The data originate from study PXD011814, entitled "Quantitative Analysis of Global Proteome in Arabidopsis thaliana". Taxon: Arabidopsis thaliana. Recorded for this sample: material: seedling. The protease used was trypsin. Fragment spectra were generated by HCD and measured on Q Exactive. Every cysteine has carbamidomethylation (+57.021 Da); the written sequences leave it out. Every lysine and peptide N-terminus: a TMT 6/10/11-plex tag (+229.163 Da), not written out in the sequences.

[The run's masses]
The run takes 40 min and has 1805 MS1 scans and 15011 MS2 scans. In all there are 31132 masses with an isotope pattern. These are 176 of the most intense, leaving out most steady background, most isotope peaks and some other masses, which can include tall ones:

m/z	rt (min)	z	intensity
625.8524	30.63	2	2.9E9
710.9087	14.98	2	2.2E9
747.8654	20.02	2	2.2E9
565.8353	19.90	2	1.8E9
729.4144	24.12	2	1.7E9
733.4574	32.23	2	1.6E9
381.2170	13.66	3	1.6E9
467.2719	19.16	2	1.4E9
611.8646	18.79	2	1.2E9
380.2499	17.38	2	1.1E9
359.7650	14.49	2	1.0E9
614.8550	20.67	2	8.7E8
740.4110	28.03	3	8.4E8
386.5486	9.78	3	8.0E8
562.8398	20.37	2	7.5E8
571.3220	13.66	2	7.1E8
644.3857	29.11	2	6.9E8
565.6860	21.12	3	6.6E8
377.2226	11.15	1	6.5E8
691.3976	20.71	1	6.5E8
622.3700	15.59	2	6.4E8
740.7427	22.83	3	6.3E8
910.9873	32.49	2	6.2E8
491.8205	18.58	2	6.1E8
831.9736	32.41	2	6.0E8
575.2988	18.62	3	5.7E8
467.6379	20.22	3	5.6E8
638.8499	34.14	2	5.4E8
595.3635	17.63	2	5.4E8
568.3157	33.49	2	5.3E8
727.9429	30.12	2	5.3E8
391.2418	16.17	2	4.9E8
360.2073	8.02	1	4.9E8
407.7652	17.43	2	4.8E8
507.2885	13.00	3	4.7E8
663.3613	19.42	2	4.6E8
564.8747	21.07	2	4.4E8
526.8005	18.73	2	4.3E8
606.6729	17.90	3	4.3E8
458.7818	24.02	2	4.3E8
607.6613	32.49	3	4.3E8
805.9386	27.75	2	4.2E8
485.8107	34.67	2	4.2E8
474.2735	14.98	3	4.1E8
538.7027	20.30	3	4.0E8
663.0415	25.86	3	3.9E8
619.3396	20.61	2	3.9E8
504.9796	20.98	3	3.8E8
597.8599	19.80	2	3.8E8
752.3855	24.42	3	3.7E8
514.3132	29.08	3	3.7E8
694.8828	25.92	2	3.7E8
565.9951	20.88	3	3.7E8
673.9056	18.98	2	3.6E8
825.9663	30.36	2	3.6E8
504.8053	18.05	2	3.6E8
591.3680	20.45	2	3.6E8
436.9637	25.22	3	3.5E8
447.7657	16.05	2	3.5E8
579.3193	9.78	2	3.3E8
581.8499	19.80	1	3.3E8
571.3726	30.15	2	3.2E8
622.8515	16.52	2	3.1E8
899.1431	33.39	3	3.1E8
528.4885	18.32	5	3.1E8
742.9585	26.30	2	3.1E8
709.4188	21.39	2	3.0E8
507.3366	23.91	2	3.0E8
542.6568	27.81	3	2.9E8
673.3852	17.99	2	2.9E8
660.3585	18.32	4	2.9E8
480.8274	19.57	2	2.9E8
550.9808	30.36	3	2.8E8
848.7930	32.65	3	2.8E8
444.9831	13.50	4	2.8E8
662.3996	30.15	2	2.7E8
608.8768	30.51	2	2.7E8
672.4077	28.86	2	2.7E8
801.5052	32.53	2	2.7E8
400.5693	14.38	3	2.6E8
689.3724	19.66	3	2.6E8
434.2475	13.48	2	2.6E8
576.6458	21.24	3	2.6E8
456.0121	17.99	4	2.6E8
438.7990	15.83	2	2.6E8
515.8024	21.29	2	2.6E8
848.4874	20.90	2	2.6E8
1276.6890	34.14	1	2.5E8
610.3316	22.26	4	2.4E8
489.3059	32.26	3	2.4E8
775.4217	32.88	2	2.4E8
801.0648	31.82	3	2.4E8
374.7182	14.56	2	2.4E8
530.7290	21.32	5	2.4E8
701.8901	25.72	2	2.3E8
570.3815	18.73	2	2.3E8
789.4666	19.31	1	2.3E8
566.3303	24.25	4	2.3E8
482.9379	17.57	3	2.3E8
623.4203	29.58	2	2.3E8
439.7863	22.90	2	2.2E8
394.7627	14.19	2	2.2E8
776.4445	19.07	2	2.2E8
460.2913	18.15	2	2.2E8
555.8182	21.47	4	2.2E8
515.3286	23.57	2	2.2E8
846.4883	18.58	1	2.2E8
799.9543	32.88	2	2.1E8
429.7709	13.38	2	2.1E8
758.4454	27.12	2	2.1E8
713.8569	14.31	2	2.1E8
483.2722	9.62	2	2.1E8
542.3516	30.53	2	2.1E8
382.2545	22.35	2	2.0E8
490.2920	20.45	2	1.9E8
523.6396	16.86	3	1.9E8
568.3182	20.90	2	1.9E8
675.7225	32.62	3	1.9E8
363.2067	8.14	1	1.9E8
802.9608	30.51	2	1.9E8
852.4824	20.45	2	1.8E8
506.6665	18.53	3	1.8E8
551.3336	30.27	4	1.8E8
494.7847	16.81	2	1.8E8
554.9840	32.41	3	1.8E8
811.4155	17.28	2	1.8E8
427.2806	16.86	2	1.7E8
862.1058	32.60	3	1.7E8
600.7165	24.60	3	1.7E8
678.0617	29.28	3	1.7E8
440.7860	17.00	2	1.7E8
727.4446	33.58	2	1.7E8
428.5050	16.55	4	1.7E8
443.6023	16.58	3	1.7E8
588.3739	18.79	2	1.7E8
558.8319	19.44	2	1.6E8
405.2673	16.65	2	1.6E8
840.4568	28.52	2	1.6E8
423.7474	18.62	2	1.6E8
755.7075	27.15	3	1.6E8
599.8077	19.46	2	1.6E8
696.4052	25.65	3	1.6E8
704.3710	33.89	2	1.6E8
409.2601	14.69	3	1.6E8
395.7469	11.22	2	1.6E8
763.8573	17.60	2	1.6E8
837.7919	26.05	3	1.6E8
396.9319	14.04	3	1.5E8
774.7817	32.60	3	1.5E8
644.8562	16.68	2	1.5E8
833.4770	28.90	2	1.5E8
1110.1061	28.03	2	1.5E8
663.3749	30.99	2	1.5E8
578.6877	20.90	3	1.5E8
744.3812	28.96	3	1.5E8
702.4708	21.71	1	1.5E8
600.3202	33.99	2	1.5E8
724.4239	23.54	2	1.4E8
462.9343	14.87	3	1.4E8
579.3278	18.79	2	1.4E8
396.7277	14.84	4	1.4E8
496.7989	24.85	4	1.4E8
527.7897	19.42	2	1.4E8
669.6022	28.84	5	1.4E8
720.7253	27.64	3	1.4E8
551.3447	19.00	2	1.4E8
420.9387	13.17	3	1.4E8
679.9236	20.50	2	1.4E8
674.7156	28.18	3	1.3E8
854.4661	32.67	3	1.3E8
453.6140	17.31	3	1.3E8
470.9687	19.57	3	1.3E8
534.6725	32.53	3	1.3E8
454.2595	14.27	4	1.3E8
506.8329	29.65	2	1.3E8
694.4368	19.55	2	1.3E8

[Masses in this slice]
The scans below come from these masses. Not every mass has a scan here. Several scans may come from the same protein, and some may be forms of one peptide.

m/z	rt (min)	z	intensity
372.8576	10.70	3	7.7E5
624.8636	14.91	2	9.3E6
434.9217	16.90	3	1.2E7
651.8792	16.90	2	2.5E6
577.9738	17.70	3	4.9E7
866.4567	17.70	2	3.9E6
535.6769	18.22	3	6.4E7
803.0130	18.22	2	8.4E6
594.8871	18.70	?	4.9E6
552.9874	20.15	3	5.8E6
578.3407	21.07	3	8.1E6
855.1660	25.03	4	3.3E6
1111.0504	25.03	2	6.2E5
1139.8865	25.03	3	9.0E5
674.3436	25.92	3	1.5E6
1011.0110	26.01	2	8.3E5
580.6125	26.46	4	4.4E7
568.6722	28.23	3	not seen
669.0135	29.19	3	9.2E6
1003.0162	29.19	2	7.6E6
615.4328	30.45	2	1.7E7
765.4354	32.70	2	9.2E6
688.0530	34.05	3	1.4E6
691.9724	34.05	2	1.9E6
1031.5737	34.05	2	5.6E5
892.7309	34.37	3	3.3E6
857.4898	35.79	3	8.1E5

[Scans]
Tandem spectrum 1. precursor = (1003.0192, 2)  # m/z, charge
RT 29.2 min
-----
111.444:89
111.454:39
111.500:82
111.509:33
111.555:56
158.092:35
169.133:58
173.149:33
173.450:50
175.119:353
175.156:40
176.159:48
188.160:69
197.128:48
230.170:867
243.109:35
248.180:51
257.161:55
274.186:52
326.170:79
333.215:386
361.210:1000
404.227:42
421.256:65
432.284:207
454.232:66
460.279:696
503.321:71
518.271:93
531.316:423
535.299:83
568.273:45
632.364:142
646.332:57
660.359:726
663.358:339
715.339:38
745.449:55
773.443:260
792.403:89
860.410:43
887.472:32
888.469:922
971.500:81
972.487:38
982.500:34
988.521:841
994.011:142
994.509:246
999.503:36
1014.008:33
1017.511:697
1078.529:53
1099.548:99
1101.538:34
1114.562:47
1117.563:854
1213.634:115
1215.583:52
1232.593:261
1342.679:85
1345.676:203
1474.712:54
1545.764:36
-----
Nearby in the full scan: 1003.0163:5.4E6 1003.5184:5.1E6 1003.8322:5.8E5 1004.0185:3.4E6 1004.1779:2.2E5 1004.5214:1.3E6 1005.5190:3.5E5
What each peak is: 175.12 [y1 +R], 274.19 [y2 +V], 421.26 [y3 +F], 535.30 [y4 +N], 663.36 [y5 +Q], 792.40 [y6 +E], 988.52 [y8 +PV], 1117.56 [y9 +E], 1232.59 [y10 +D], 1345.68 [y11 +L], 1474.71 [y12 +E], 1545.76 [y13 +A], 361.21 [b1 +M], 460.28 [b2 +V], 531.32 [b3 +A], 660.36 [b4 +E], 773.44 [b5 +L], 888.47 [b6 +D], 1017.51 [b7 +E], 1114.56 [b8 +P], 1213.63 [b9 +V], 1342.68 [b10 +E], 158.09 [y1-NH3], 257.16 [y2-NH3], 404.23 [y3-NH3], 518.27 [y4-NH3], 646.33 [y5-NH3], 971.50 [y8-NH3], 1099.55 [y9-H2O], 999.50 [b7-H2O], 333.22 [a1], 432.28 [a2], 503.32 [a3], 632.36 [a4], 745.45 [a5], 994.01 [p-H2O²⁺], 994.51 [p-NH3²⁺], 169.13 [int PV-CO], 197.13 [int PV], 243.11 [int QN], 326.17 [int EPV], 454.23 [int PVEQ], 568.27 [int PVEQN], 715.34 [int PVEQNF], 230.17 [whole tag]
Candidate: MVAELDEPVEQNFVR [confident, 99%]

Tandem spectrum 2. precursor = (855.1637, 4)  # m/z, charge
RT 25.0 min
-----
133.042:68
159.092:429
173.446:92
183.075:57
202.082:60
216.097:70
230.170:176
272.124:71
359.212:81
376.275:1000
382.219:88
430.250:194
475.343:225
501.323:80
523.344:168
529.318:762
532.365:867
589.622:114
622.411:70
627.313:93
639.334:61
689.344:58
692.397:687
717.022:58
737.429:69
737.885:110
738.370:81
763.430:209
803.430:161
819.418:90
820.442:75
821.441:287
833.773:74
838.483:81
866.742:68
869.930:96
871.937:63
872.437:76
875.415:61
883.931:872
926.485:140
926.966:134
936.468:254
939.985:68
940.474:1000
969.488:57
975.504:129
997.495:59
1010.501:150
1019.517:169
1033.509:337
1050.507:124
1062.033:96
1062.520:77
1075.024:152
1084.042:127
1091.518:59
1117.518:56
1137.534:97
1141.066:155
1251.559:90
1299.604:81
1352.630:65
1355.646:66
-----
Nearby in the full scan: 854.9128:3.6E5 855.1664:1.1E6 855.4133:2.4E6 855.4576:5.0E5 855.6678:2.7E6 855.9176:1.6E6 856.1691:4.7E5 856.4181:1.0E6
What each peak is: 376.28 [y1 +K], 475.34 [y2 +V], 532.37 [y3 +G], 692.40 [y4 +C], 821.44 [y5 +E], 936.47 [y6 +D], 1050.51 [y7 +N], 1137.53 [y8 +S], 1352.63 [y10 +TN], 359.21 [b1 +E], 430.25 [b2 +A], 529.32 [b3 +V], 763.43 [b5 +PH], 382.22 [b5²⁺], 975.50 [b7 +PD], 737.89 [b11²⁺], 819.42 [b12²⁺ +Y], 883.93 [b13²⁺ +E], 589.62 [b13³⁺], 940.47 [b14²⁺ +L], 627.31 [b14³⁺], 1033.51 [b15²⁺ +W], 689.34 [b15³⁺], 1084.04 [b16²⁺ +T], 1141.07 [b17²⁺ +N], 803.43 [y5-H2O], 875.42 [b13-NH3²⁺], 1075.02 [b16-H2O²⁺], 501.32 [a3], 202.08 [int NS], 216.10 [int TN], 133.04 [immonium C(cam)], 159.09 [immonium W], 230.17 [whole tag]
Candidate: EAVPHPDDRVEYELWTNSNDECGVK [confident, 99%]

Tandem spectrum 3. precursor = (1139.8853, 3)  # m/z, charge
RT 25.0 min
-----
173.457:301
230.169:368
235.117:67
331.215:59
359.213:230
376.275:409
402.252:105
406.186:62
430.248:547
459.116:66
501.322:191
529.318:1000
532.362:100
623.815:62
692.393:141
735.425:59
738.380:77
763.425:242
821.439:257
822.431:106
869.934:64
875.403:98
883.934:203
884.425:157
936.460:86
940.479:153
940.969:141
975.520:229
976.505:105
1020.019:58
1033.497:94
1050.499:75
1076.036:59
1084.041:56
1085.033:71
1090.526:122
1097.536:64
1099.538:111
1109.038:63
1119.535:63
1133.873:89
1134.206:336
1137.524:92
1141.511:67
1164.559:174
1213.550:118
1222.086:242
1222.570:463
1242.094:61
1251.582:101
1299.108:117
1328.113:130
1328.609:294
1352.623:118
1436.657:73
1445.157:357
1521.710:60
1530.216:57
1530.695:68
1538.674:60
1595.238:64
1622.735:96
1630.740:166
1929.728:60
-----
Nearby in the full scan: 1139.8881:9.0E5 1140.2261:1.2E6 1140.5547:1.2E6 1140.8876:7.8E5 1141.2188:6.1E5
Same neutral mass as scan 2, at another charge and at about the same time. The peaks in common include that scan's y1, y3, y4, y5, y6, y7, y8 and y10.
What each peak is: 376.28 [y1 +K], 532.36 [y3 +GV], 692.39 [y4 +C], 821.44 [y5 +E], 936.46 [y6 +D], 1050.50 [y7 +N], 1137.52 [y8 +S], 1251.58 [y9 +N], 1352.62 [y10 +T], 1164.56 [y17²⁺], 1222.09 [y18²⁺ +D], 1328.11 [y20²⁺ +PD], 1445.16 [y22²⁺ +PH], 1530.22 [y24²⁺ +AV], 359.21 [b1 +E], 430.25 [b2 +A], 529.32 [b3 +V], 763.43 [b5 +PH], 975.52 [b7 +PD], 1090.53 [b8 +D], 623.82 [b9²⁺ +R], 883.93 [b13²⁺], 940.48 [b14²⁺ +L], 1033.50 [b15²⁺ +W], 1084.04 [b16²⁺ +T], 1299.11 [b20²⁺], 1521.71 [b24²⁺], 1119.54 [y8-H2O], 1213.55 [y18-NH3²⁺], 1436.66 [y22-NH3²⁺], 875.40 [b13-NH3²⁺], 331.22 [a1], 402.25 [a2], 501.32 [a3], 1133.87 [p-H2O³⁺], 1134.21 [p-NH3³⁺], 235.12 [int PH], 230.17 [whole tag], 1328.61 [y20²⁺ iso1]
Candidate: EAVPHPDDRVEYELWTNSNDECGVK [confident, 99%]

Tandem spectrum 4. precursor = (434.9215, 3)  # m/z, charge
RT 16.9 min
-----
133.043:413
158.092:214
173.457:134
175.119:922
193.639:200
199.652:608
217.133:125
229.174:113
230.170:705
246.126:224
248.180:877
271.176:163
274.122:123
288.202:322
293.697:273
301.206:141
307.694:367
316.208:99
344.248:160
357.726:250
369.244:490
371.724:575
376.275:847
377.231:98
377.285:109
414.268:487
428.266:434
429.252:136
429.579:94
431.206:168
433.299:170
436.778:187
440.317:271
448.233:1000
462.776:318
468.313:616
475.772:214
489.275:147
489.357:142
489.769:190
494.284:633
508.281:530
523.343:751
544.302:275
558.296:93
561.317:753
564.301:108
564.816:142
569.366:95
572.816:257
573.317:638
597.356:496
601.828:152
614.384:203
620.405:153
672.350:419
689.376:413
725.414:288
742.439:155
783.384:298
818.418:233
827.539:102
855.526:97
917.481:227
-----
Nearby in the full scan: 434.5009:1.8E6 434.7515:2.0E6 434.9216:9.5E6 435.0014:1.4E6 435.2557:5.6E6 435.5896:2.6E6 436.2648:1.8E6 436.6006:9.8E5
What each peak is: 175.12 [y1 +R], 288.20 [y2 +I], 448.23 [y3 +C], 561.32 [y4 +L], 689.38 [y5 +Q], 818.42 [y6 +E], 917.48 [y7 +V], 193.64 [b1²⁺ +R], 614.38 [b3 +VE], 307.69 [b3²⁺], 742.44 [b4 +Q], 371.72 [b4²⁺], 855.53 [b5 +L], 428.27 [b5²⁺], 508.28 [b6²⁺ +C], 158.09 [y1-NH3], 271.18 [y2-NH3], 431.21 [y3-NH3], 672.35 [y5-NH3], 468.31 [b2-NH3], 597.36 [b3-NH3], 725.41 [b4-NH3], 246.13 [int LC-CO], 274.12 [int LC], 133.04 [immonium C(cam)], 230.17 [whole tag]
Candidate: RVEQLCIR [confident, 99%]

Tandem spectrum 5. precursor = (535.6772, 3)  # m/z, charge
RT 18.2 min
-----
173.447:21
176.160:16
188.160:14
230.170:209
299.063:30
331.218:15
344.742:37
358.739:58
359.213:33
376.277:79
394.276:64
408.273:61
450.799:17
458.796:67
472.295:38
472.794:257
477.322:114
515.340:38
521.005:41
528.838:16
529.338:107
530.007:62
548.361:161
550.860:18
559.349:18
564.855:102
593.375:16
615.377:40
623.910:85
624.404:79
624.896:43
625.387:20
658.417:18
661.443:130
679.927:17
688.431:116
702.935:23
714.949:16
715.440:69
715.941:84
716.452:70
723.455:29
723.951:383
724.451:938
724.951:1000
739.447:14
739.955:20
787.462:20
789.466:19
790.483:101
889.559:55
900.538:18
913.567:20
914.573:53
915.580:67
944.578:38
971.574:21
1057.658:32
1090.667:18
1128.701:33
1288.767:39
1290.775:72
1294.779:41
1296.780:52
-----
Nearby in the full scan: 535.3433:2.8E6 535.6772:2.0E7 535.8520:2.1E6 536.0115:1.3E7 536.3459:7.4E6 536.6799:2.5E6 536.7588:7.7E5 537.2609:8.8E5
What each peak is: 376.28 [y1 +K], 477.32 [y2 +T], 548.36 [y3 +A], 661.44 [y4 +L], 790.48 [y5 +E], 889.56 [y6 +V], 623.91 [y7²⁺ +K], 359.21 [b1 +E], 358.74 [b2²⁺ +K], 408.27 [b3²⁺ +V], 944.58 [b4 +E], 472.79 [b4²⁺], 1057.66 [b5 +L], 529.34 [b5²⁺], 1128.70 [b6 +A], 564.86 [b6²⁺], 615.38 [b7²⁺ +T], 331.22 [a1], 530.01 [p-NH3³⁺], 230.17 [whole tag]
Candidate: EKVELATK [confident, 99%]

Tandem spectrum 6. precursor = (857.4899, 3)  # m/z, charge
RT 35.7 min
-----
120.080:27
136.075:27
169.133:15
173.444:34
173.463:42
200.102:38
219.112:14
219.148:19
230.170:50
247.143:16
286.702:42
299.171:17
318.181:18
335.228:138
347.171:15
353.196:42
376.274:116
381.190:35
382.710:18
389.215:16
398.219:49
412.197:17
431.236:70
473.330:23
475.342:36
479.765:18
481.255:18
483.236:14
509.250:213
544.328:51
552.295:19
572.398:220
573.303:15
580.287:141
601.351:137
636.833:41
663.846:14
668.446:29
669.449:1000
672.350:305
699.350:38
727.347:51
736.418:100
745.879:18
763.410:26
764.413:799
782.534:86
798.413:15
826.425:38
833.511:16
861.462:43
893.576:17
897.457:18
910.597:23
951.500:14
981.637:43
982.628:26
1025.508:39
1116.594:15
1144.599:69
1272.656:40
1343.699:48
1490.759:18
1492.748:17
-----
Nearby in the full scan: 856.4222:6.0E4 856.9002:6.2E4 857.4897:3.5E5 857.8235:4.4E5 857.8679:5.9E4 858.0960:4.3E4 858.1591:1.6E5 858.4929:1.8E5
What each peak is: 376.27 [y1 +K], 475.34 [y2 +V], 572.40 [y3 +P], 286.70 [y3²⁺], 669.45 [y4 +P], 335.23 [y4²⁺], 782.53 [y5 +L], 910.60 [y6 +Q], 981.64 [y7 +A], 544.33 [b4], 601.35 [b5 +G], 764.41 [b6 +Y], 861.46 [b7 +P], 1144.60 [b9 +PW], 1272.66 [b10 +Q], 1343.70 [b11 +A], 1490.76 [b12 +F], 736.42 [a6], 200.10 [int QA], 219.11 [int AF], 219.15 [int FV-CO], 247.14 [int FV], 299.17 [int VAQ], 318.18 [int AFV], 347.17 [int QAF], 381.19 [int PPW], 389.22 [int AFVA], 412.20 [int PWQ], 483.24 [int PWQA], 509.25 [int PPWQ], 580.29 [int PPWQA], 120.08 [immonium F], 136.08 [immonium Y], 230.17 [whole tag]
Candidate: ASGVGYPPWQAFVAQLPPVK [confident, 99%]

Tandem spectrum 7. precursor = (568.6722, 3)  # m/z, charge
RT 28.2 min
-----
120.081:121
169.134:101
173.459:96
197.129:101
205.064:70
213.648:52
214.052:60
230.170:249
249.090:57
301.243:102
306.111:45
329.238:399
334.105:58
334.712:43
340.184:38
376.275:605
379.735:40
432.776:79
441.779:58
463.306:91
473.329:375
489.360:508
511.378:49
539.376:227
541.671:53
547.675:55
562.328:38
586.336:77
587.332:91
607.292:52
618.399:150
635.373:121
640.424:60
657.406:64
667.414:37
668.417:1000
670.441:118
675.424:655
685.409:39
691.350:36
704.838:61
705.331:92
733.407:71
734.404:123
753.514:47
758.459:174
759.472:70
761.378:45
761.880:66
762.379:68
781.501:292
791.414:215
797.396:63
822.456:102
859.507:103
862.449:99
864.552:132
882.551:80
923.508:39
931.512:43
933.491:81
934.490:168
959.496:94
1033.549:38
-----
What each peak is: 376.28 [y1 +K], 489.36 [y2 +L], 618.40 [y3 +E], 675.42 [y4 +G], 822.46 [y5 +M(ox)], 923.51 [y6 +T], 329.24 [b1 +V], 539.38 [b3 +PI], 668.42 [b4 +E], 781.50 [b5 +I], 882.55 [b6 +T], 758.46 [y5-CH4SO], 859.51 [y6-CH4SO], 301.24 [a1], 511.38 [a3], 640.42 [a4], 205.06 [int M(ox)G], 249.09 [int TM(ox)], 306.11 [int TM(ox)G], 334.11 [int M(ox)GE], 340.18 [int PIE], 230.17 [whole tag]
Candidate: VPIEITM(ox)GELK [confident, 99%]

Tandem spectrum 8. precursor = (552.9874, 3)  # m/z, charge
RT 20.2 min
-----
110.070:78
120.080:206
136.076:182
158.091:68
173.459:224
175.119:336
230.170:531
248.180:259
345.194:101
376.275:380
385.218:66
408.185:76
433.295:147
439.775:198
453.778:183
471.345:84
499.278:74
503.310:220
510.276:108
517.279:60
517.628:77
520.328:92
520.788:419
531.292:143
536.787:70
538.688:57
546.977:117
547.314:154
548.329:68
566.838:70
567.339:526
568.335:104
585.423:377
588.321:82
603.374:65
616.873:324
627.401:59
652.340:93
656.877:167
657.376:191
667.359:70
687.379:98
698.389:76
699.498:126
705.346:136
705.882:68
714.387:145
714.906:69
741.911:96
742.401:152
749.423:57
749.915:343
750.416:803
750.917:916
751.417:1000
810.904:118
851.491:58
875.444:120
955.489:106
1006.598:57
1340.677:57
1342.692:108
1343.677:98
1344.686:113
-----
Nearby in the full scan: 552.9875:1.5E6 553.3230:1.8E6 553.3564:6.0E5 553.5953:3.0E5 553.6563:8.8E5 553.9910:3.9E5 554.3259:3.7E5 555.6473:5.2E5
What each peak is: 175.12 [y1 +R], 652.34 [y5], 751.42 [y6 +V], 955.49 [y8 +GF], 656.88 [y9²⁺ +K], 345.19 [b1 +D], 453.78 [b4²⁺ +KGF], 503.31 [b5²⁺ +V], 567.34 [b6²⁺ +Q], 616.87 [b7²⁺ +V], 741.91 [b9²⁺ +YS], 158.09 [y1-NH3], 408.19 [y3-NH3], 546.98 [p-H2O³⁺], 547.31 [p-NH3³⁺], 120.08 [immonium F], 136.08 [immonium Y], 230.17 [whole tag], 657.38 [y9²⁺ iso1]
Candidate: DKGFVQVYSR [confident, 99%]

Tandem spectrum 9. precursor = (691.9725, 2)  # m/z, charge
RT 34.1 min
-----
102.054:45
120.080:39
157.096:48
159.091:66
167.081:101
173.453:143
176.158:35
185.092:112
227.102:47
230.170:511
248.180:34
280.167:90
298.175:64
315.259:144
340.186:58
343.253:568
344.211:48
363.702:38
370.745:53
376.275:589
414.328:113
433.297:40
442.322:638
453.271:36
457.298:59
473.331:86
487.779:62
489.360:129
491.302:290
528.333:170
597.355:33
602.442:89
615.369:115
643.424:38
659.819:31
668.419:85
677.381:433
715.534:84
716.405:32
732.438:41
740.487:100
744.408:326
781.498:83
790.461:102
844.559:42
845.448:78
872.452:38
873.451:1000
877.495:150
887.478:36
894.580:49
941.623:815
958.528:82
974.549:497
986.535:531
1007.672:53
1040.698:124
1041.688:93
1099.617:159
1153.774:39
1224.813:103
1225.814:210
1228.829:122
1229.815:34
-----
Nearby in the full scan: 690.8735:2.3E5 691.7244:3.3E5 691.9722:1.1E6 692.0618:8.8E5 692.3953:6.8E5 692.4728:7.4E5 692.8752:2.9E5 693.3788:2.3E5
What each peak is: 376.28 [y1 +K], 489.36 [y2 +L], 602.44 [y3 +L], 715.53 [y4 +L], 844.56 [y5 +E], 941.62 [y6 +P], 1040.70 [y7 +V], 343.25 [b1 +L], 442.32 [b2 +V], 668.42 [b4 +PE], 781.50 [b5 +L], 894.58 [b6 +L], 1007.67 [b7 +L], 315.26 [a1], 414.33 [a2], 340.19 [int PEL], 453.27 [int PELL], 102.05 [immonium E], 230.17 [whole tag]
Candidate: LVPELLLK [confident, 99%]

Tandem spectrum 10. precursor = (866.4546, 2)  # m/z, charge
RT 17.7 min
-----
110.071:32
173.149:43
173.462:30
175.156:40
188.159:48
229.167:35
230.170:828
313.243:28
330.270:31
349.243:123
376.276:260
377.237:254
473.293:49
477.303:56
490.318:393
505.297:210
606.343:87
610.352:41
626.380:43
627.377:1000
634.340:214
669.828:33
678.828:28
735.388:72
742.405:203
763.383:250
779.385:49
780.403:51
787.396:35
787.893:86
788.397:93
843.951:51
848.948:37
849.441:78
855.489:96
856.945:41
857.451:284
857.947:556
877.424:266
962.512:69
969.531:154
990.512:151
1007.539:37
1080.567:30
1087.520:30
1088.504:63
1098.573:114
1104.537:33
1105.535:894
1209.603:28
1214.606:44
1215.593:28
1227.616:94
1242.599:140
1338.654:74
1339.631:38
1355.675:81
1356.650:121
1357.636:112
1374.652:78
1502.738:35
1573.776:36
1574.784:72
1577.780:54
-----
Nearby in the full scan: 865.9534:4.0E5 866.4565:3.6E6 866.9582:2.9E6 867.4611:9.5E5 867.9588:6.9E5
What each peak is: 376.28 [y1 +K], 490.32 [y2 +N], 627.38 [y3 +H], 742.41 [y4 +D], 855.49 [y5 +L], 969.53 [y6 +N], 1098.57 [y7 +E], 1227.62 [y8 +E], 1355.68 [y9 +Q], 377.24 [b1 +F], 505.30 [b2 +Q], 634.34 [b3 +E], 763.38 [b4 +E], 877.42 [b5 +N], 990.51 [b6 +L], 1105.54 [b7 +D], 1242.60 [b8 +H], 1356.65 [b9 +N], 678.83 [b9²⁺], 473.29 [y2-NH3], 610.35 [y3-NH3], 1080.57 [y7-H2O], 1209.60 [y8-H2O], 1087.52 [b7-H2O], 1088.50 [b7-NH3], 349.24 [a1], 477.30 [a2], 606.34 [a3], 735.39 [a4], 962.51 [a6], 1214.61 [a8], 857.45 [p-H2O²⁺], 857.95 [p-NH3²⁺], 110.07 [immonium H], 230.17 [whole tag]
Candidate: FQEENLDHNK [confident, 99%]

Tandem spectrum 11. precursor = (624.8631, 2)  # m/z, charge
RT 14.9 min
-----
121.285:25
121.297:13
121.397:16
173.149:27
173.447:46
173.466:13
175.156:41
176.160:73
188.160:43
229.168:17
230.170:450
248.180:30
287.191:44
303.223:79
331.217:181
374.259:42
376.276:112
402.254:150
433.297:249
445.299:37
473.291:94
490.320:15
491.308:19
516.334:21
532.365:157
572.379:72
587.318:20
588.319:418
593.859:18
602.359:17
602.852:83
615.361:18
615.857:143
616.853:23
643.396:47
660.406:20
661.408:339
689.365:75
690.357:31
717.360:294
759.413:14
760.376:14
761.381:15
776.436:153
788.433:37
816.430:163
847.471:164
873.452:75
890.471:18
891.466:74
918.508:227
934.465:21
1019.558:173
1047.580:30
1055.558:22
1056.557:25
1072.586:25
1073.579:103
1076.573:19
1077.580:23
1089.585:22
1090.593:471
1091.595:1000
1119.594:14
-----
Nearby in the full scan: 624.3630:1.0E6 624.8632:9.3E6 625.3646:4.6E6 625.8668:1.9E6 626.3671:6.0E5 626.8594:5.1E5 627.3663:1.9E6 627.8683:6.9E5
What each peak is: 376.28 [y1 +K], 433.30 [y2 +G], 532.37 [y3 +V], 661.41 [y4 +E], 776.44 [y5 +D], 847.47 [y6 +A], 918.51 [y7 +A], 331.22 [b1 +T], 402.25 [b2 +A], 473.29 [b3 +A], 588.32 [b4 +D], 717.36 [b5 +E], 816.43 [b6 +V], 873.45 [b7 +G], 643.40 [y4-H2O], 759.41 [y5-NH3], 303.22 [a1], 374.26 [a2], 445.30 [a3], 689.37 [a5], 788.43 [a6], 615.86 [p-H2O²⁺], 230.17 [whole tag]
Candidate: TAADEVGK [confident, 99%]

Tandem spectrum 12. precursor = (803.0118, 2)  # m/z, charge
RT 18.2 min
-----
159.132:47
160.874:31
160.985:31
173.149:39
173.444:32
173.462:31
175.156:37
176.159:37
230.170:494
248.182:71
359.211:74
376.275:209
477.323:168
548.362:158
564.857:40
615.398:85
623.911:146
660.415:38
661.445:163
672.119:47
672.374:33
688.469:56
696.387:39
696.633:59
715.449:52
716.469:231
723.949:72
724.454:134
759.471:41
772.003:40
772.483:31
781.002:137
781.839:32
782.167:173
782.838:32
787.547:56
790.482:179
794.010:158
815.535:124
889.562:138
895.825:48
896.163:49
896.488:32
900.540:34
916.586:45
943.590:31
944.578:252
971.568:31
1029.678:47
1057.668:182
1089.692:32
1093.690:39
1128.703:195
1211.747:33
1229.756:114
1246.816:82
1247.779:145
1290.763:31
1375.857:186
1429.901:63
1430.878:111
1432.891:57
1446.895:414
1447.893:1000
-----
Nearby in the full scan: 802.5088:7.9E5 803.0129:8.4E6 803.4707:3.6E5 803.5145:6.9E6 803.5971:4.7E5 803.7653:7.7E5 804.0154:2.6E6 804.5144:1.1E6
The same neutral mass as scan 5, at another charge and at about the same time. Recurring here: scan 5's b6²⁺, y1, y2, y3, y4, y5, y6 and y7²⁺.
What each peak is: 376.28 [y1 +K], 477.32 [y2 +T], 548.36 [y3 +A], 661.45 [y4 +L], 790.48 [y5 +E], 889.56 [y6 +V], 1246.82 [y7 +K], 623.91 [y7²⁺], 359.21 [b1 +E], 716.47 [b2 +K], 815.54 [b3 +V], 944.58 [b4 +E], 1057.67 [b5 +L], 1128.70 [b6 +A], 564.86 [b6²⁺], 1229.76 [b7 +T], 772.48 [y5-H2O], 615.40 [y7-NH3²⁺], 1211.75 [b7-H2O], 688.47 [a2], 787.55 [a3], 916.59 [a4], 1029.68 [a5], 794.01 [p-H2O²⁺], 230.17 [whole tag]
Candidate: EKVELATK [confident, 99%]

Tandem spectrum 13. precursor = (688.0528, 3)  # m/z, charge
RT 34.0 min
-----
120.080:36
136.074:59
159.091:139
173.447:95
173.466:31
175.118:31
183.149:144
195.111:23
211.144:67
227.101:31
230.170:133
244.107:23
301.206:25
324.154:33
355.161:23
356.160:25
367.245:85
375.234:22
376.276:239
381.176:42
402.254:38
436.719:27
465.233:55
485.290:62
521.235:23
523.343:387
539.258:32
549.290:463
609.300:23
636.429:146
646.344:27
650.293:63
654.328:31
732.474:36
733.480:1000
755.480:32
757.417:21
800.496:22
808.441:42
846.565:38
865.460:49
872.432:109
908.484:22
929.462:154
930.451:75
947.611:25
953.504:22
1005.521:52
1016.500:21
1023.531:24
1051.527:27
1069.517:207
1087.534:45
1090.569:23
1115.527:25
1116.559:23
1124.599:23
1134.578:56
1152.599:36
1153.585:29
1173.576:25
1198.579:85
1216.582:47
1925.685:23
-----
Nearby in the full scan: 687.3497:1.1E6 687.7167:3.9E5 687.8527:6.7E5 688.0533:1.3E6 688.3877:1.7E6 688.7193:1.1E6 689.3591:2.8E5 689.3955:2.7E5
What each peak is: 376.28 [y1 +K], 523.34 [y2 +F], 636.43 [y3 +L], 733.48 [y4 +P], 367.25 [y4²⁺], 846.57 [y5 +I], 947.61 [y6 +T], 301.21 [b1 +A], 402.25 [b2 +T], 549.29 [b3 +M(ox)], 646.34 [b4 +P], 872.43 [b6 +PE], 929.46 [b7 +G], 1115.53 [b8 +W], 1216.58 [b9 +T], 485.29 [b3-CH4SO], 808.44 [b6-CH4SO], 865.46 [b7-CH4SO], 1198.58 [b9-H2O], 183.15 [int IP-CO], 195.11 [int PP], 211.14 [int IP], 227.10 [int PE], 244.11 [int GW], 324.15 [int PPE], 381.18 [int PPEG], 120.08 [immonium F], 159.09 [immonium W], 230.17 [whole tag]
Candidate: ATM(ox)PPEGWTIPLFK [confident, 99%]

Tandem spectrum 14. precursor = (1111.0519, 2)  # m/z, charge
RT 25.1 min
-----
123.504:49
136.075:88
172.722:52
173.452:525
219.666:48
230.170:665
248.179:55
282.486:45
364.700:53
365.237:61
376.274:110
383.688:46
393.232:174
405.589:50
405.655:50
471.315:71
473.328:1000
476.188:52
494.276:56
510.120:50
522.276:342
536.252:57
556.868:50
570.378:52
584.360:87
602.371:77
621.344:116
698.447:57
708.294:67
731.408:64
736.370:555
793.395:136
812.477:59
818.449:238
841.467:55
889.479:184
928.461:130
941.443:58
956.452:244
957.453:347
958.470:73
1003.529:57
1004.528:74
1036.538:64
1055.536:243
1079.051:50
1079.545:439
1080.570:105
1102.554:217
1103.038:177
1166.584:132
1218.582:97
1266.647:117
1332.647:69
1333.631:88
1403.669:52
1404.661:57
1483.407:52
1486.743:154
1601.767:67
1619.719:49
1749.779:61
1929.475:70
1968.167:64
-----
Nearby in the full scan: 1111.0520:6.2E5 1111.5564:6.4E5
What each peak is: 376.27 [y1 +K], 473.33 [y2 +P], 602.37 [y3 +E], 731.41 [y4 +E], 818.45 [y5 +S], 889.48 [y6 +A], 1003.53 [y7 +N], 1166.58 [y8 +Y], 393.23 [b1 +Y], 522.28 [b2 +E], 621.34 [b3 +V], 736.37 [b4 +D], 793.40 [b5 +G], 956.45 [b6 +Y], 1055.54 [b7 +V], 1218.58 [b8 +Y], 1332.65 [b9 +N], 1403.67 [b10 +A], 1619.72 [b12 +SE], 584.36 [y3-H2O], 365.24 [a1], 494.28 [a2], 928.46 [a6], 1102.55 [p-NH3²⁺], 136.08 [immonium Y], 230.17 [whole tag], 1404.66 [b10 iso1]
Candidate: YEVDGYVYNASEEPK [confident, 99%]

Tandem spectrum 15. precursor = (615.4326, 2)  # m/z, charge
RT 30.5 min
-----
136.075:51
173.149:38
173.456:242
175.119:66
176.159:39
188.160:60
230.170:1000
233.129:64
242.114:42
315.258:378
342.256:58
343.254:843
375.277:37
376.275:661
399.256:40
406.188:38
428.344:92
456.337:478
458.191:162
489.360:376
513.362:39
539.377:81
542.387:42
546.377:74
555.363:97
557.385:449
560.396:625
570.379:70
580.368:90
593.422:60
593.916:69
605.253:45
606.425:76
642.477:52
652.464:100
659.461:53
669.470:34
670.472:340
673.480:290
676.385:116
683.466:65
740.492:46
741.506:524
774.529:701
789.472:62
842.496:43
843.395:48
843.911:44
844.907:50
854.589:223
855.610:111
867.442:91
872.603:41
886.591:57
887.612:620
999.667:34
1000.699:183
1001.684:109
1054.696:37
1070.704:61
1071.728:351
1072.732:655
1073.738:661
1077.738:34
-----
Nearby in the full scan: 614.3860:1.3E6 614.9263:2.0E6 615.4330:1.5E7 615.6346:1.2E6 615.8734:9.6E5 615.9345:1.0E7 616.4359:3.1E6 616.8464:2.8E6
What each peak is: 376.28 [y1 +K], 489.36 [y2 +I], 560.40 [y3 +A], 673.48 [y4 +I], 774.53 [y5 +T], 887.61 [y6 +I], 343.25 [b1 +L], 456.34 [b2 +I], 557.39 [b3 +T], 670.47 [b4 +I], 741.51 [b5 +A], 854.59 [b6 +I], 542.39 [y3-H2O], 539.38 [b3-H2O], 652.46 [b4-H2O], 315.26 [a1], 428.34 [a2], 642.48 [a4], 606.43 [p-H2O²⁺], 230.17 [whole tag]
Candidate: LITIAIK [tentative, 50%] / ILTIALK [tentative, 50%]
The I/L forms fit the peaks equally well.

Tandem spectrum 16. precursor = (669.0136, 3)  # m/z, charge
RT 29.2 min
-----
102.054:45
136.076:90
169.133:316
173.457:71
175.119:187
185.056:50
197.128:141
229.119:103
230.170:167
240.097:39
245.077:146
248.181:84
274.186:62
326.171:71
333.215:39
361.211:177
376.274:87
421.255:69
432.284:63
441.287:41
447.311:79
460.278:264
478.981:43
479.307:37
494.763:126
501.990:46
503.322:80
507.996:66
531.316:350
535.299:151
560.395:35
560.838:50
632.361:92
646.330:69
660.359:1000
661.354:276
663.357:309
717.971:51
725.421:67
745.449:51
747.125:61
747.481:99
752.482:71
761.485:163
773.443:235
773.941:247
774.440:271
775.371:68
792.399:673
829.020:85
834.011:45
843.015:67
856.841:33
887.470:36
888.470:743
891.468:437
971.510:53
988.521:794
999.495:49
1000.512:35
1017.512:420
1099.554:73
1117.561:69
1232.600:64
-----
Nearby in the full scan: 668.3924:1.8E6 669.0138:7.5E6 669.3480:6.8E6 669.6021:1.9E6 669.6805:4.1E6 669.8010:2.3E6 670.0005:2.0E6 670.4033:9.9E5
The same neutral mass as scan 1, at another charge and at about the same time. The peaks in common include scan 1's y2, y3, y4, y5, y6, y8, y9 and y10.
What each peak is: 175.12 [y1 +R], 274.19 [y2 +V], 421.26 [y3 +F], 535.30 [y4 +N], 663.36 [y5 +Q], 792.40 [y6 +E], 891.47 [y7 +V], 988.52 [y8 +P], 494.76 [y8²⁺], 1117.56 [y9 +E], 1232.60 [y10 +D], 361.21 [b1 +M], 460.28 [b2 +V], 531.32 [b3 +A], 660.36 [b4 +E], 773.44 [b5 +L], 888.47 [b6 +D], 1017.51 [b7 +E], 646.33 [y5-NH3], 775.37 [y6-NH3], 1099.55 [y9-H2O], 999.50 [b7-H2O], 333.22 [a1], 432.28 [a2], 503.32 [a3], 632.36 [a4], 745.45 [a5], 169.13 [int PV-CO], 197.13 [int PV], 229.12 [int LD], 245.08 [int DE], 326.17 [int EPV], 102.05 [immonium E], 230.17 [whole tag]
Candidate: MVAELDEPVEQNFVR [confident, 99%]

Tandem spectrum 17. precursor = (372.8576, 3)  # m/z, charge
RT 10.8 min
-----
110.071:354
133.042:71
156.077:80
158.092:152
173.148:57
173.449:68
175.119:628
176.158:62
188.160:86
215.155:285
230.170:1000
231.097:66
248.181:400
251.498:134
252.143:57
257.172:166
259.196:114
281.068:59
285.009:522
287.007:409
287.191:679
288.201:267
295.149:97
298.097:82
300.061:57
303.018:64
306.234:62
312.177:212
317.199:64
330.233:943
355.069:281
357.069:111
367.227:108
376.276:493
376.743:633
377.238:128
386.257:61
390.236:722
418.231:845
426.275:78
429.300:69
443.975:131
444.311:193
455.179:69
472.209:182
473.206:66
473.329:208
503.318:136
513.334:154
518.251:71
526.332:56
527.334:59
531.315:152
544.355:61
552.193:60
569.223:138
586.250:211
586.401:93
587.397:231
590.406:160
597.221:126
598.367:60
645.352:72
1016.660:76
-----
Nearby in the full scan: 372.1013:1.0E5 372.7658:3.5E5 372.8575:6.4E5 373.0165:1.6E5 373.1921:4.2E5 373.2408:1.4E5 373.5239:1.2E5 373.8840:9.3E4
What each peak is: 175.12 [y1 +R], 312.18 [y2 +H], 472.21 [y3 +C], 586.25 [y4 +N], 287.19 [b1 +G], 418.23 [b2 +M], 531.32 [b3 +I], 645.35 [b4 +N], 158.09 [y1-NH3], 295.15 [y2-NH3], 455.18 [y3-NH3], 569.22 [y4-NH3], 259.20 [a1], 390.24 [a2], 503.32 [a3], 110.07 [immonium H], 133.04 [immonium C(cam)], 230.17 [whole tag]
Candidate: GMINCHR [confident, 99%]

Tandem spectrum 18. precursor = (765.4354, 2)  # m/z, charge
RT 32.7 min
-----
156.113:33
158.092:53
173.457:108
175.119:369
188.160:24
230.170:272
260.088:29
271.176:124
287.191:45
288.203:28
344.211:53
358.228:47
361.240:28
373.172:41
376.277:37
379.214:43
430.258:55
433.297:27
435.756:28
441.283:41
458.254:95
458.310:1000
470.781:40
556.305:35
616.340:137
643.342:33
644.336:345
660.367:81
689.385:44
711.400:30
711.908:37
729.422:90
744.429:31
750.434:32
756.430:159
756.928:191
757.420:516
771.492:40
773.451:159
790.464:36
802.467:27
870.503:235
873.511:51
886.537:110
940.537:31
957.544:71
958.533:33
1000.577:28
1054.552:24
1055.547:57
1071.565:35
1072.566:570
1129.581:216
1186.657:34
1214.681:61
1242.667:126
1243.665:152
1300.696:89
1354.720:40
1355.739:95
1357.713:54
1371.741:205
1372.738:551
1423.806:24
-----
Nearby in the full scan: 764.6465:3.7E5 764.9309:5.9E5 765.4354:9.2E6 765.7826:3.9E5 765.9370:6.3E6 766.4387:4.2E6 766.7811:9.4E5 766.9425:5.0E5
What each peak is: 175.12 [y1 +R], 288.20 [y2 +L], 458.31 [y4 +GL], 660.37 [y6 +SD], 773.45 [y7 +L], 886.54 [y8 +I], 1186.66 [y10 +NW], 287.19 [b1 +G], 344.21 [b2 +G], 458.25 [b3 +N], 644.34 [b4 +W], 757.42 [b5 +I], 870.50 [b6 +L], 957.54 [b7 +S], 1072.57 [b8 +D], 1129.58 [b9 +G], 1242.67 [b10 +L], 1355.74 [b11 +L], 158.09 [y1-NH3], 271.18 [y2-NH3], 441.28 [y4-NH3], 556.31 [y5-NH3], 643.34 [y6-NH3], 1054.55 [b8-H2O], 430.26 [a3], 616.34 [a4], 729.42 [a5], 756.43 [p-H2O²⁺], 756.93 [p-NH3²⁺], 260.09 [int SDG], 373.17 [int LSDG], 230.17 [whole tag], 1243.67 [b10 iso1]
Candidate: GGNWILSDGLLR [confident, 99%]

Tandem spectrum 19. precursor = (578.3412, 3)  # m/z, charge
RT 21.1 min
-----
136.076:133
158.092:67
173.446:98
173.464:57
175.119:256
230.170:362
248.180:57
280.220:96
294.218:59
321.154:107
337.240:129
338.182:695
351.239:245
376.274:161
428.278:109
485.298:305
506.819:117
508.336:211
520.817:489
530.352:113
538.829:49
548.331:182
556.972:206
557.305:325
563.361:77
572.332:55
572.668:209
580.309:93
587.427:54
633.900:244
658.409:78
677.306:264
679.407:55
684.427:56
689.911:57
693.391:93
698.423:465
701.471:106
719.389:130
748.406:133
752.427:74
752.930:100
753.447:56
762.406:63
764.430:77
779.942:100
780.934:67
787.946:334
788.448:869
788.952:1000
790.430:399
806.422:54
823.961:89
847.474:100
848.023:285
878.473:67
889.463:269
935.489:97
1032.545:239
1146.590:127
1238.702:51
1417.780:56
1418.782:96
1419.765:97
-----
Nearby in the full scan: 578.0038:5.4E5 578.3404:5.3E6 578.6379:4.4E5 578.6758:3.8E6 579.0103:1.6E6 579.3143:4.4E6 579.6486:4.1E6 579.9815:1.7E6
What each peak is: 175.12 [y1 +R], 338.18 [y2 +Y], 580.31 [y4 +LE], 693.39 [y5 +L], 764.43 [y6 +A], 878.47 [y7 +N], 935.49 [y8 +G], 1032.55 [y9 +P], 1146.59 [y10 +N], 587.43 [b1 +K], 294.22 [b1²⁺], 701.47 [b2 +N], 351.24 [b2²⁺], 428.28 [b4²⁺ +PG], 485.30 [b5²⁺ +N], 520.82 [b6²⁺ +A], 633.90 [b8²⁺ +LL], 698.42 [b9²⁺ +E], 158.09 [y1-NH3], 321.15 [y2-NH3], 689.91 [b9-NH3²⁺], 572.67 [p-NH3³⁺], 136.08 [immonium Y], 230.17 [whole tag]
Candidate: KNPGNALLEYR [confident, 99%]

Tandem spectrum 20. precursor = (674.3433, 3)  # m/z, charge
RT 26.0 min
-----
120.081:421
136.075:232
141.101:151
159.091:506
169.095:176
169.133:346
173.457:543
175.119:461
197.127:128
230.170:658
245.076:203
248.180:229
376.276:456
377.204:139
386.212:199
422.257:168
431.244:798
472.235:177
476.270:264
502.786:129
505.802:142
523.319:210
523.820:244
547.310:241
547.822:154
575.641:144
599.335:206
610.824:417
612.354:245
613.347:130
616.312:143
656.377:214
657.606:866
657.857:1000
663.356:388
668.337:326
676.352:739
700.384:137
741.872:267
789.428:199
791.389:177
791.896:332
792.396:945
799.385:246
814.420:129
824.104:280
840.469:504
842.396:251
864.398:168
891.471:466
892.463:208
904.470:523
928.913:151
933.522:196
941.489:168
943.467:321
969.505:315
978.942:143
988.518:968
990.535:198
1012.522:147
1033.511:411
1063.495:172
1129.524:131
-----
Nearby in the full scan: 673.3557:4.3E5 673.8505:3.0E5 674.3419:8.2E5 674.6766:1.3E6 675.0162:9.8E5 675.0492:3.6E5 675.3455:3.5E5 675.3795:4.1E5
Compared with scan 1, the neutral mass is about 15.98 Da heavier. Recurring here: that scan's y1, y5, y6 and y8. Moved by the same mass: scan 1's b1 to 377.20, b2 to 476.27, b3 to 547.31, b4 to 676.35, b5 to 789.43.
What each peak is: 175.12 [y1 +R], 663.36 [y5], 792.40 [y6 +E], 891.47 [y7 +V], 988.52 [y8 +P], 377.20 [b1 +M(ox)], 476.27 [b2 +V], 547.31 [b3 +A], 676.35 [b4 +E], 789.43 [b5 +L], 904.47 [b6 +D], 1033.51 [b7 +E], 612.35 [b4-CH4SO], 840.47 [b6-CH4SO], 969.51 [b7-CH4SO], 668.34 [p-H2O³⁺], 120.08 [immonium F], 230.17 [whole tag]
Candidate: M(ox)VAELDEPVEQNFVR [confident, 99%]

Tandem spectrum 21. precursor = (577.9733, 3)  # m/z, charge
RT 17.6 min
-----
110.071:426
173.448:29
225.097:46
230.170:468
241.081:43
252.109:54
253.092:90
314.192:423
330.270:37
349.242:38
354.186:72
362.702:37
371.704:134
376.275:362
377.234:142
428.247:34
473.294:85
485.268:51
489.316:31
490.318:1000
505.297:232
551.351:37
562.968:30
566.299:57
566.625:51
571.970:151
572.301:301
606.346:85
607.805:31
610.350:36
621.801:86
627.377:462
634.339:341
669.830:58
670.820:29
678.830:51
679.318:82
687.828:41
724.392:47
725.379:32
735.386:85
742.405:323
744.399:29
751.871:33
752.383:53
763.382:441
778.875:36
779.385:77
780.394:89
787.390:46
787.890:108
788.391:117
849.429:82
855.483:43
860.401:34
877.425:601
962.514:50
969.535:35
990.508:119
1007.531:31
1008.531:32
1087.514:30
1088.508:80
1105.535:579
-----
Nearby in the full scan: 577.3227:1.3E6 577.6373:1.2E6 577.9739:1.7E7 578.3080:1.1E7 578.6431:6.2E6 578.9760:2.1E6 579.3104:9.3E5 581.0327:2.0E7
The same neutral mass as scan 10, in a different charge state and at about the same time. Recurring here: scan 10's b6, b7, y1, y2, y3, y4, y5 and y6.
What each peak is: 376.28 [y1 +K], 490.32 [y2 +N], 627.38 [y3 +H], 314.19 [y3²⁺], 742.41 [y4 +D], 371.70 [y4²⁺], 855.48 [y5 +L], 428.25 [y5²⁺], 969.54 [y6 +N], 485.27 [y6²⁺], 505.30 [b2 +FQ], 634.34 [b3 +E], 763.38 [b4 +E], 877.43 [b5 +N], 990.51 [b6 +L], 1105.54 [b7 +D], 621.80 [b8²⁺ +H], 473.29 [y2-NH3], 610.35 [y3-NH3], 724.39 [y4-H2O], 725.38 [y4-NH3], 362.70 [y4-H2O²⁺], 860.40 [b5-NH3], 1088.51 [b7-NH3], 349.24 [a1], 606.35 [a3], 735.39 [a4], 849.43 [a5], 962.51 [a6], 571.97 [p-H2O³⁺], 572.30 [p-NH3³⁺], 225.10 [int DH-CO], 252.11 [int HN], 253.09 [int DH], 110.07 [immonium H], 230.17 [whole tag]
Candidate: FQEENLDHNK [confident, 99%]

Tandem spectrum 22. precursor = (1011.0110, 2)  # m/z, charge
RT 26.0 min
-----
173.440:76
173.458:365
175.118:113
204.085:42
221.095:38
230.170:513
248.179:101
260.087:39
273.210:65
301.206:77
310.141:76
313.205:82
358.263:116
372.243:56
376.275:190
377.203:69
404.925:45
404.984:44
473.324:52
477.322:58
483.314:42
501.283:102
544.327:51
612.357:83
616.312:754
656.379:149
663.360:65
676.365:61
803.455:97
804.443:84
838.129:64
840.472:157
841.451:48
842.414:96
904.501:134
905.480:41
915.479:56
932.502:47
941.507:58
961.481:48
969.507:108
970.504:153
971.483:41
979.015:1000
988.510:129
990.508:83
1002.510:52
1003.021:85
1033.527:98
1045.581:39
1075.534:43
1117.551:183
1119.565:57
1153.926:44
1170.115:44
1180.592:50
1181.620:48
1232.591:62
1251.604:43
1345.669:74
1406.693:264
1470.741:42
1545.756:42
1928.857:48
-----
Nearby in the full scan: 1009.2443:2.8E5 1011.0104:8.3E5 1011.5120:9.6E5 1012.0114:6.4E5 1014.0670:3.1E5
Same neutral mass as scan 20, at another charge and at about the same time. The peaks in common include that scan's b1, b4, b7, y1, y5 and y8.
What each peak is: 175.12 [y1 +R], 663.36 [y5], 988.51 [y8 +PVE], 1117.55 [y9 +E], 1232.59 [y10 +D], 1345.67 [y11 +L], 1545.76 [y13 +AE], 377.20 [b1 +M(ox)], 676.37 [b4 +VAE], 1033.53 [b7 +LDE], 970.50 [y8-H2O], 971.48 [y8-NH3], 483.31 [b3-CH4SO], 612.36 [b4-CH4SO], 969.51 [b7-CH4SO], 979.02 [p-CH4SO²⁺], 1002.51 [p-NH3²⁺], 230.17 [whole tag]
Candidate: M(ox)VAELDEPVEQNFVR [confident, 99%]

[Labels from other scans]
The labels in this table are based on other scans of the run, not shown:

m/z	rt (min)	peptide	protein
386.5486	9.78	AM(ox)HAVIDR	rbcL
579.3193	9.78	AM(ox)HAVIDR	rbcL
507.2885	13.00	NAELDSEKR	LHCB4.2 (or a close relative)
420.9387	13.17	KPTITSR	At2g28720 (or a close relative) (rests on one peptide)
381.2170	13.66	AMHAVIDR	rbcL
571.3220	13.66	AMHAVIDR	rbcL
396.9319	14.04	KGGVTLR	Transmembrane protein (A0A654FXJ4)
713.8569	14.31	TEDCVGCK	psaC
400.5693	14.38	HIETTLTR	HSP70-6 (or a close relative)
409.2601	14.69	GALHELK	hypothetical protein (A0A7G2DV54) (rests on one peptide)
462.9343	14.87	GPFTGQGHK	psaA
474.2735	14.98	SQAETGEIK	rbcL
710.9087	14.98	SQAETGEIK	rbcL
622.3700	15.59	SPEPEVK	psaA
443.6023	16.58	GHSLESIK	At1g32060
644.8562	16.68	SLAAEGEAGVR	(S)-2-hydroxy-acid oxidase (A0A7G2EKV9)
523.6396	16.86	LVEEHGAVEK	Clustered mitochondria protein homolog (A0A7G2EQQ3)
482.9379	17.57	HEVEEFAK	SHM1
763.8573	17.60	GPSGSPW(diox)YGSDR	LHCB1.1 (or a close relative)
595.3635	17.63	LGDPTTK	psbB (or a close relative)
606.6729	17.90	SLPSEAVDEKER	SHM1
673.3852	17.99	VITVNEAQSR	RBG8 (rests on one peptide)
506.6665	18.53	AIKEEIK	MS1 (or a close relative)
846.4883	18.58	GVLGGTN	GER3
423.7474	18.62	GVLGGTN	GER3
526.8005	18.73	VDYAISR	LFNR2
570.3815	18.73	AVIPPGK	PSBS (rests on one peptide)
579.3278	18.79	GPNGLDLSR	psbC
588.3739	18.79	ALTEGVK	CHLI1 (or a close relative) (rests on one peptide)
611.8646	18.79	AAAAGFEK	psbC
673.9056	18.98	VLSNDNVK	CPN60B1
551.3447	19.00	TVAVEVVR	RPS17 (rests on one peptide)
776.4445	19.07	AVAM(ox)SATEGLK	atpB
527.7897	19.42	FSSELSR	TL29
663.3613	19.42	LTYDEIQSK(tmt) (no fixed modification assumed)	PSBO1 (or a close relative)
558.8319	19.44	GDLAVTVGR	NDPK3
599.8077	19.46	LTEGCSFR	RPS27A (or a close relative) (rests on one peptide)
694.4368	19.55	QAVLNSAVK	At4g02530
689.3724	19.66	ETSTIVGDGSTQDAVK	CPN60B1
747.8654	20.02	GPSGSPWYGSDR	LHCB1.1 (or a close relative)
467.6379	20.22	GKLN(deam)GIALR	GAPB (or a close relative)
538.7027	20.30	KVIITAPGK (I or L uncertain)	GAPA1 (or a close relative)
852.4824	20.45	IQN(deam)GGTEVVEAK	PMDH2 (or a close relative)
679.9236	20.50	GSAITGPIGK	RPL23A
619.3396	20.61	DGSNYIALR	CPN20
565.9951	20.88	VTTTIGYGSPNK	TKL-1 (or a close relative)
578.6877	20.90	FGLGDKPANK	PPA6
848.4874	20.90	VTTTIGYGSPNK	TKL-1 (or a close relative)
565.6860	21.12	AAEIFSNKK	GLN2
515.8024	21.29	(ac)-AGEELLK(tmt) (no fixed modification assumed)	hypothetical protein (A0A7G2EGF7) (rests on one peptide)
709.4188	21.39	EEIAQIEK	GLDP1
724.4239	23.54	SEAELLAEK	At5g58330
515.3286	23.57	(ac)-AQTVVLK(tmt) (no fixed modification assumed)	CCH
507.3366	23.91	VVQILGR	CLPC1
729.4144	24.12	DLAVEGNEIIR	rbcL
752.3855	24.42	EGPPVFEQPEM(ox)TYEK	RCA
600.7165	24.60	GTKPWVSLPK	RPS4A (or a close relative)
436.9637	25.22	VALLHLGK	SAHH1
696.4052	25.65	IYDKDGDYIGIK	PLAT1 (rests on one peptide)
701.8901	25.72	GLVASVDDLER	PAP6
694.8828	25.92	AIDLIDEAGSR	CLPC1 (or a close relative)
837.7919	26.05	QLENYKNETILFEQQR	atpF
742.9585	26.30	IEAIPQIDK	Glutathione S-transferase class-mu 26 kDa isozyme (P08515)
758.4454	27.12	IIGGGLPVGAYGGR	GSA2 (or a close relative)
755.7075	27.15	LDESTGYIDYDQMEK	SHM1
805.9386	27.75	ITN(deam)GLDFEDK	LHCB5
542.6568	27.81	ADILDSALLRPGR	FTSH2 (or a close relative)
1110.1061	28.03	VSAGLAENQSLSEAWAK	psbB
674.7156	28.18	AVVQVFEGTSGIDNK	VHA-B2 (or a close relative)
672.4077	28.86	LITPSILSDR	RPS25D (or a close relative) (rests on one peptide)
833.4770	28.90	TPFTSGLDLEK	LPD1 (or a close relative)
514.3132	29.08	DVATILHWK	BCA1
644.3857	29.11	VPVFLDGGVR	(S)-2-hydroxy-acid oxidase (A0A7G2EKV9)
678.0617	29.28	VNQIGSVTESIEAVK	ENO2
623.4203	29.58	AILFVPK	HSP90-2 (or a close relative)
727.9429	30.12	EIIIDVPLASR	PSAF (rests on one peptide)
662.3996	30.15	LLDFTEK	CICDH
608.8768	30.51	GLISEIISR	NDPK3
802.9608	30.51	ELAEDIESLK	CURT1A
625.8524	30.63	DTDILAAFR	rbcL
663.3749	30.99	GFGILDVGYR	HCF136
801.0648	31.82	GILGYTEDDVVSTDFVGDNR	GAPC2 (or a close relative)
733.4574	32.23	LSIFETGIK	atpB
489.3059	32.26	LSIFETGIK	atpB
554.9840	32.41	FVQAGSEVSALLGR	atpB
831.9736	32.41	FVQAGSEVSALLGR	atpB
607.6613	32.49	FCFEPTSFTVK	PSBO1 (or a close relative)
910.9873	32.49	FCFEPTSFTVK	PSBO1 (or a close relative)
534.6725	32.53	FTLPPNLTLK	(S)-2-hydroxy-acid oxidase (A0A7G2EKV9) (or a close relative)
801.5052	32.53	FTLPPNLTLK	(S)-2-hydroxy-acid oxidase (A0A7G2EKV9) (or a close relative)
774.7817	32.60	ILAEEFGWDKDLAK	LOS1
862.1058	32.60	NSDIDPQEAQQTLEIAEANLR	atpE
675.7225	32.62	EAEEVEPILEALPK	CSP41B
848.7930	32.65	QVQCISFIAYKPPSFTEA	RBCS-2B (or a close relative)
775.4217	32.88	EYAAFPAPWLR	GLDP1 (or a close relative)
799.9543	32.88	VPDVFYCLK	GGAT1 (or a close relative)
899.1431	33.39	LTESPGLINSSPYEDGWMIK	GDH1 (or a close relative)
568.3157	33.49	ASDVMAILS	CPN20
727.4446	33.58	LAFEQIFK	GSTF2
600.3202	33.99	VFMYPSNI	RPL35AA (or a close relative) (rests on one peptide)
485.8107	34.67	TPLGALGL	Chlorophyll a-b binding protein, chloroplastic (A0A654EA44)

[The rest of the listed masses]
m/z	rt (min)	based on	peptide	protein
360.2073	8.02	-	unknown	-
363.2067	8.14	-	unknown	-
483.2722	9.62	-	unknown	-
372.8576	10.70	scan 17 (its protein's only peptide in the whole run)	GMINCHR	COG8 (rests on one peptide)
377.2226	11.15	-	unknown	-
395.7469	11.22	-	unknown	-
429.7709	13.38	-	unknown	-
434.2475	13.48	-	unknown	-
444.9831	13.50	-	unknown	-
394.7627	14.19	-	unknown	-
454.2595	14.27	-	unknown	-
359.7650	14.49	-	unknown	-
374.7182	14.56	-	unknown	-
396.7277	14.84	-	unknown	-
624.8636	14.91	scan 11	TAADEVGK	RH3
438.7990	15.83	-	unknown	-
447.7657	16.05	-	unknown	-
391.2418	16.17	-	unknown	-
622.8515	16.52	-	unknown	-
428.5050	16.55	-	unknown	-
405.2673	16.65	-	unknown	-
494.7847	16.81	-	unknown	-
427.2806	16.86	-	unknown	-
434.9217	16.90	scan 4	RVEQLCIR	CHLH
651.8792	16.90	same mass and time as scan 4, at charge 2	RVEQLCIR	CHLH
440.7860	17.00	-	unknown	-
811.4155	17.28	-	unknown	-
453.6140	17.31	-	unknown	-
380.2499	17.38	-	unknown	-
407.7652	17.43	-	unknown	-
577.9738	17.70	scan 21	FQEENLDHNK	At1g60710
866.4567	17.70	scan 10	FQEENLDHNK	At1g60710
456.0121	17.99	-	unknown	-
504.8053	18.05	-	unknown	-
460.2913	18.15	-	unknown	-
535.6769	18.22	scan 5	EKVELATK	At1g60710 (or a close relative)
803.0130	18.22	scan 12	EKVELATK	At1g60710 (or a close relative)
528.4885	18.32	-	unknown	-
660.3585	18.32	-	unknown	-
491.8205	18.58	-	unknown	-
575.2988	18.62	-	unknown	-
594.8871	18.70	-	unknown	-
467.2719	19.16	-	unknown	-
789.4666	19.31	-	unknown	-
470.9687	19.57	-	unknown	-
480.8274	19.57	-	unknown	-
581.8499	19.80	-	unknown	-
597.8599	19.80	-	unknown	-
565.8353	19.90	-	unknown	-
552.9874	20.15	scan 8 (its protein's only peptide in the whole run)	DKGFVQVYSR	CHL (rests on one peptide)
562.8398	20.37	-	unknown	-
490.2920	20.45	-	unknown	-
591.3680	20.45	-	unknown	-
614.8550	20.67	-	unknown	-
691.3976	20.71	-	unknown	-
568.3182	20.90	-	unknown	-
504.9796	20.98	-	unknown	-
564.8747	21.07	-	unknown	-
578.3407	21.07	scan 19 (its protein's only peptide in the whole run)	KNPGNALLEYR	GLYK (rests on one peptide)
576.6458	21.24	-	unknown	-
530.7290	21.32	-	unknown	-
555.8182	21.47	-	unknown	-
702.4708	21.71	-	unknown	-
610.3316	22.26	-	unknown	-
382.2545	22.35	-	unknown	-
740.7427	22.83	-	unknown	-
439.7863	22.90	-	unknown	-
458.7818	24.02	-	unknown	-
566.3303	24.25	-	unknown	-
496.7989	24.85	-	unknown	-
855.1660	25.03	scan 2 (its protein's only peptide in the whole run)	EAVPHPDDRVEYELWTNSNDECGVK	VSR4 (or a close relative) (rests on one peptide)
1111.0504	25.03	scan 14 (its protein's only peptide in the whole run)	YEVDGYVYNASEEPK	ORP3B (rests on one peptide)
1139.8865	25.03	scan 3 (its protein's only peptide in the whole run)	EAVPHPDDRVEYELWTNSNDECGVK	VSR4 (or a close relative) (rests on one peptide)
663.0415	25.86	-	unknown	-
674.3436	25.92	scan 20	M(ox)VAELDEPVEQNFVR	CHLH
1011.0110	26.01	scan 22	M(ox)VAELDEPVEQNFVR	CHLH
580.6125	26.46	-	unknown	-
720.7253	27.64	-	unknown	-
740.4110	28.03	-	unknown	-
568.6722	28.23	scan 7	VPIEITM(ox)GELK	At1g60710 (or a close relative)
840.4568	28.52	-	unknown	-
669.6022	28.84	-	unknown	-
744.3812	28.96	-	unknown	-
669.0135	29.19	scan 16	MVAELDEPVEQNFVR	CHLH
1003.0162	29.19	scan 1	MVAELDEPVEQNFVR	CHLH
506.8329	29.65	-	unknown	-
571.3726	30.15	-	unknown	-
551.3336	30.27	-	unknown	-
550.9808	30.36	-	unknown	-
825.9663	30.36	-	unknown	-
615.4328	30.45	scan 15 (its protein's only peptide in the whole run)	LITIAIK (I or L uncertain)	rps18 (or a close relative) (rests on one peptide)
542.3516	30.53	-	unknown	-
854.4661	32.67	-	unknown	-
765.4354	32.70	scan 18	GGNWILSDGLLR	hypothetical protein (A0A7G2DS93)
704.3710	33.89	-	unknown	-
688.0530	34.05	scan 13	ATM(ox)PPEGWTIPLFK	hypothetical protein (A0A7G2DS93)
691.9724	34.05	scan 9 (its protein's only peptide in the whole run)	LVPELLLK	ICME (rests on one peptide)
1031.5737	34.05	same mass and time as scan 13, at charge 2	ATM(ox)PPEGWTIPLFK	hypothetical protein (A0A7G2DS93)
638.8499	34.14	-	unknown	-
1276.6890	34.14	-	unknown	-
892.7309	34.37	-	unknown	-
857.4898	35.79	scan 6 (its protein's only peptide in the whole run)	ASGVGYPPWQAFVAQLPPVK	hypothetical protein (A0A7G2F1J5) (rests on one peptide)

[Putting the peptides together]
- Scans 1, 4, 16, 20 and 22: 2 peptides of Magnesium-chelatase subunit ChlH, chloroplastic (CHLH, Q9FNB0). These scans cover residues 477-484 and 1107-1121 of its 1381 residues.
- Scans 5, 7, 10, 12 and 21: 3 peptides of Probable aldo-keto reductase 4 (At1g60710, Q93ZN2). These scans cover residues 82-89, 136-146 and 238-247 of its 345 residues. 2 of the peptides could also come from a close relative.
- Scans 13 and 18: 2 peptides of hypothetical protein (AT9943_LOCUS730, A0A7G2DS93). These scans cover residues 829-840 and 1038-1051 of its 1419 residues.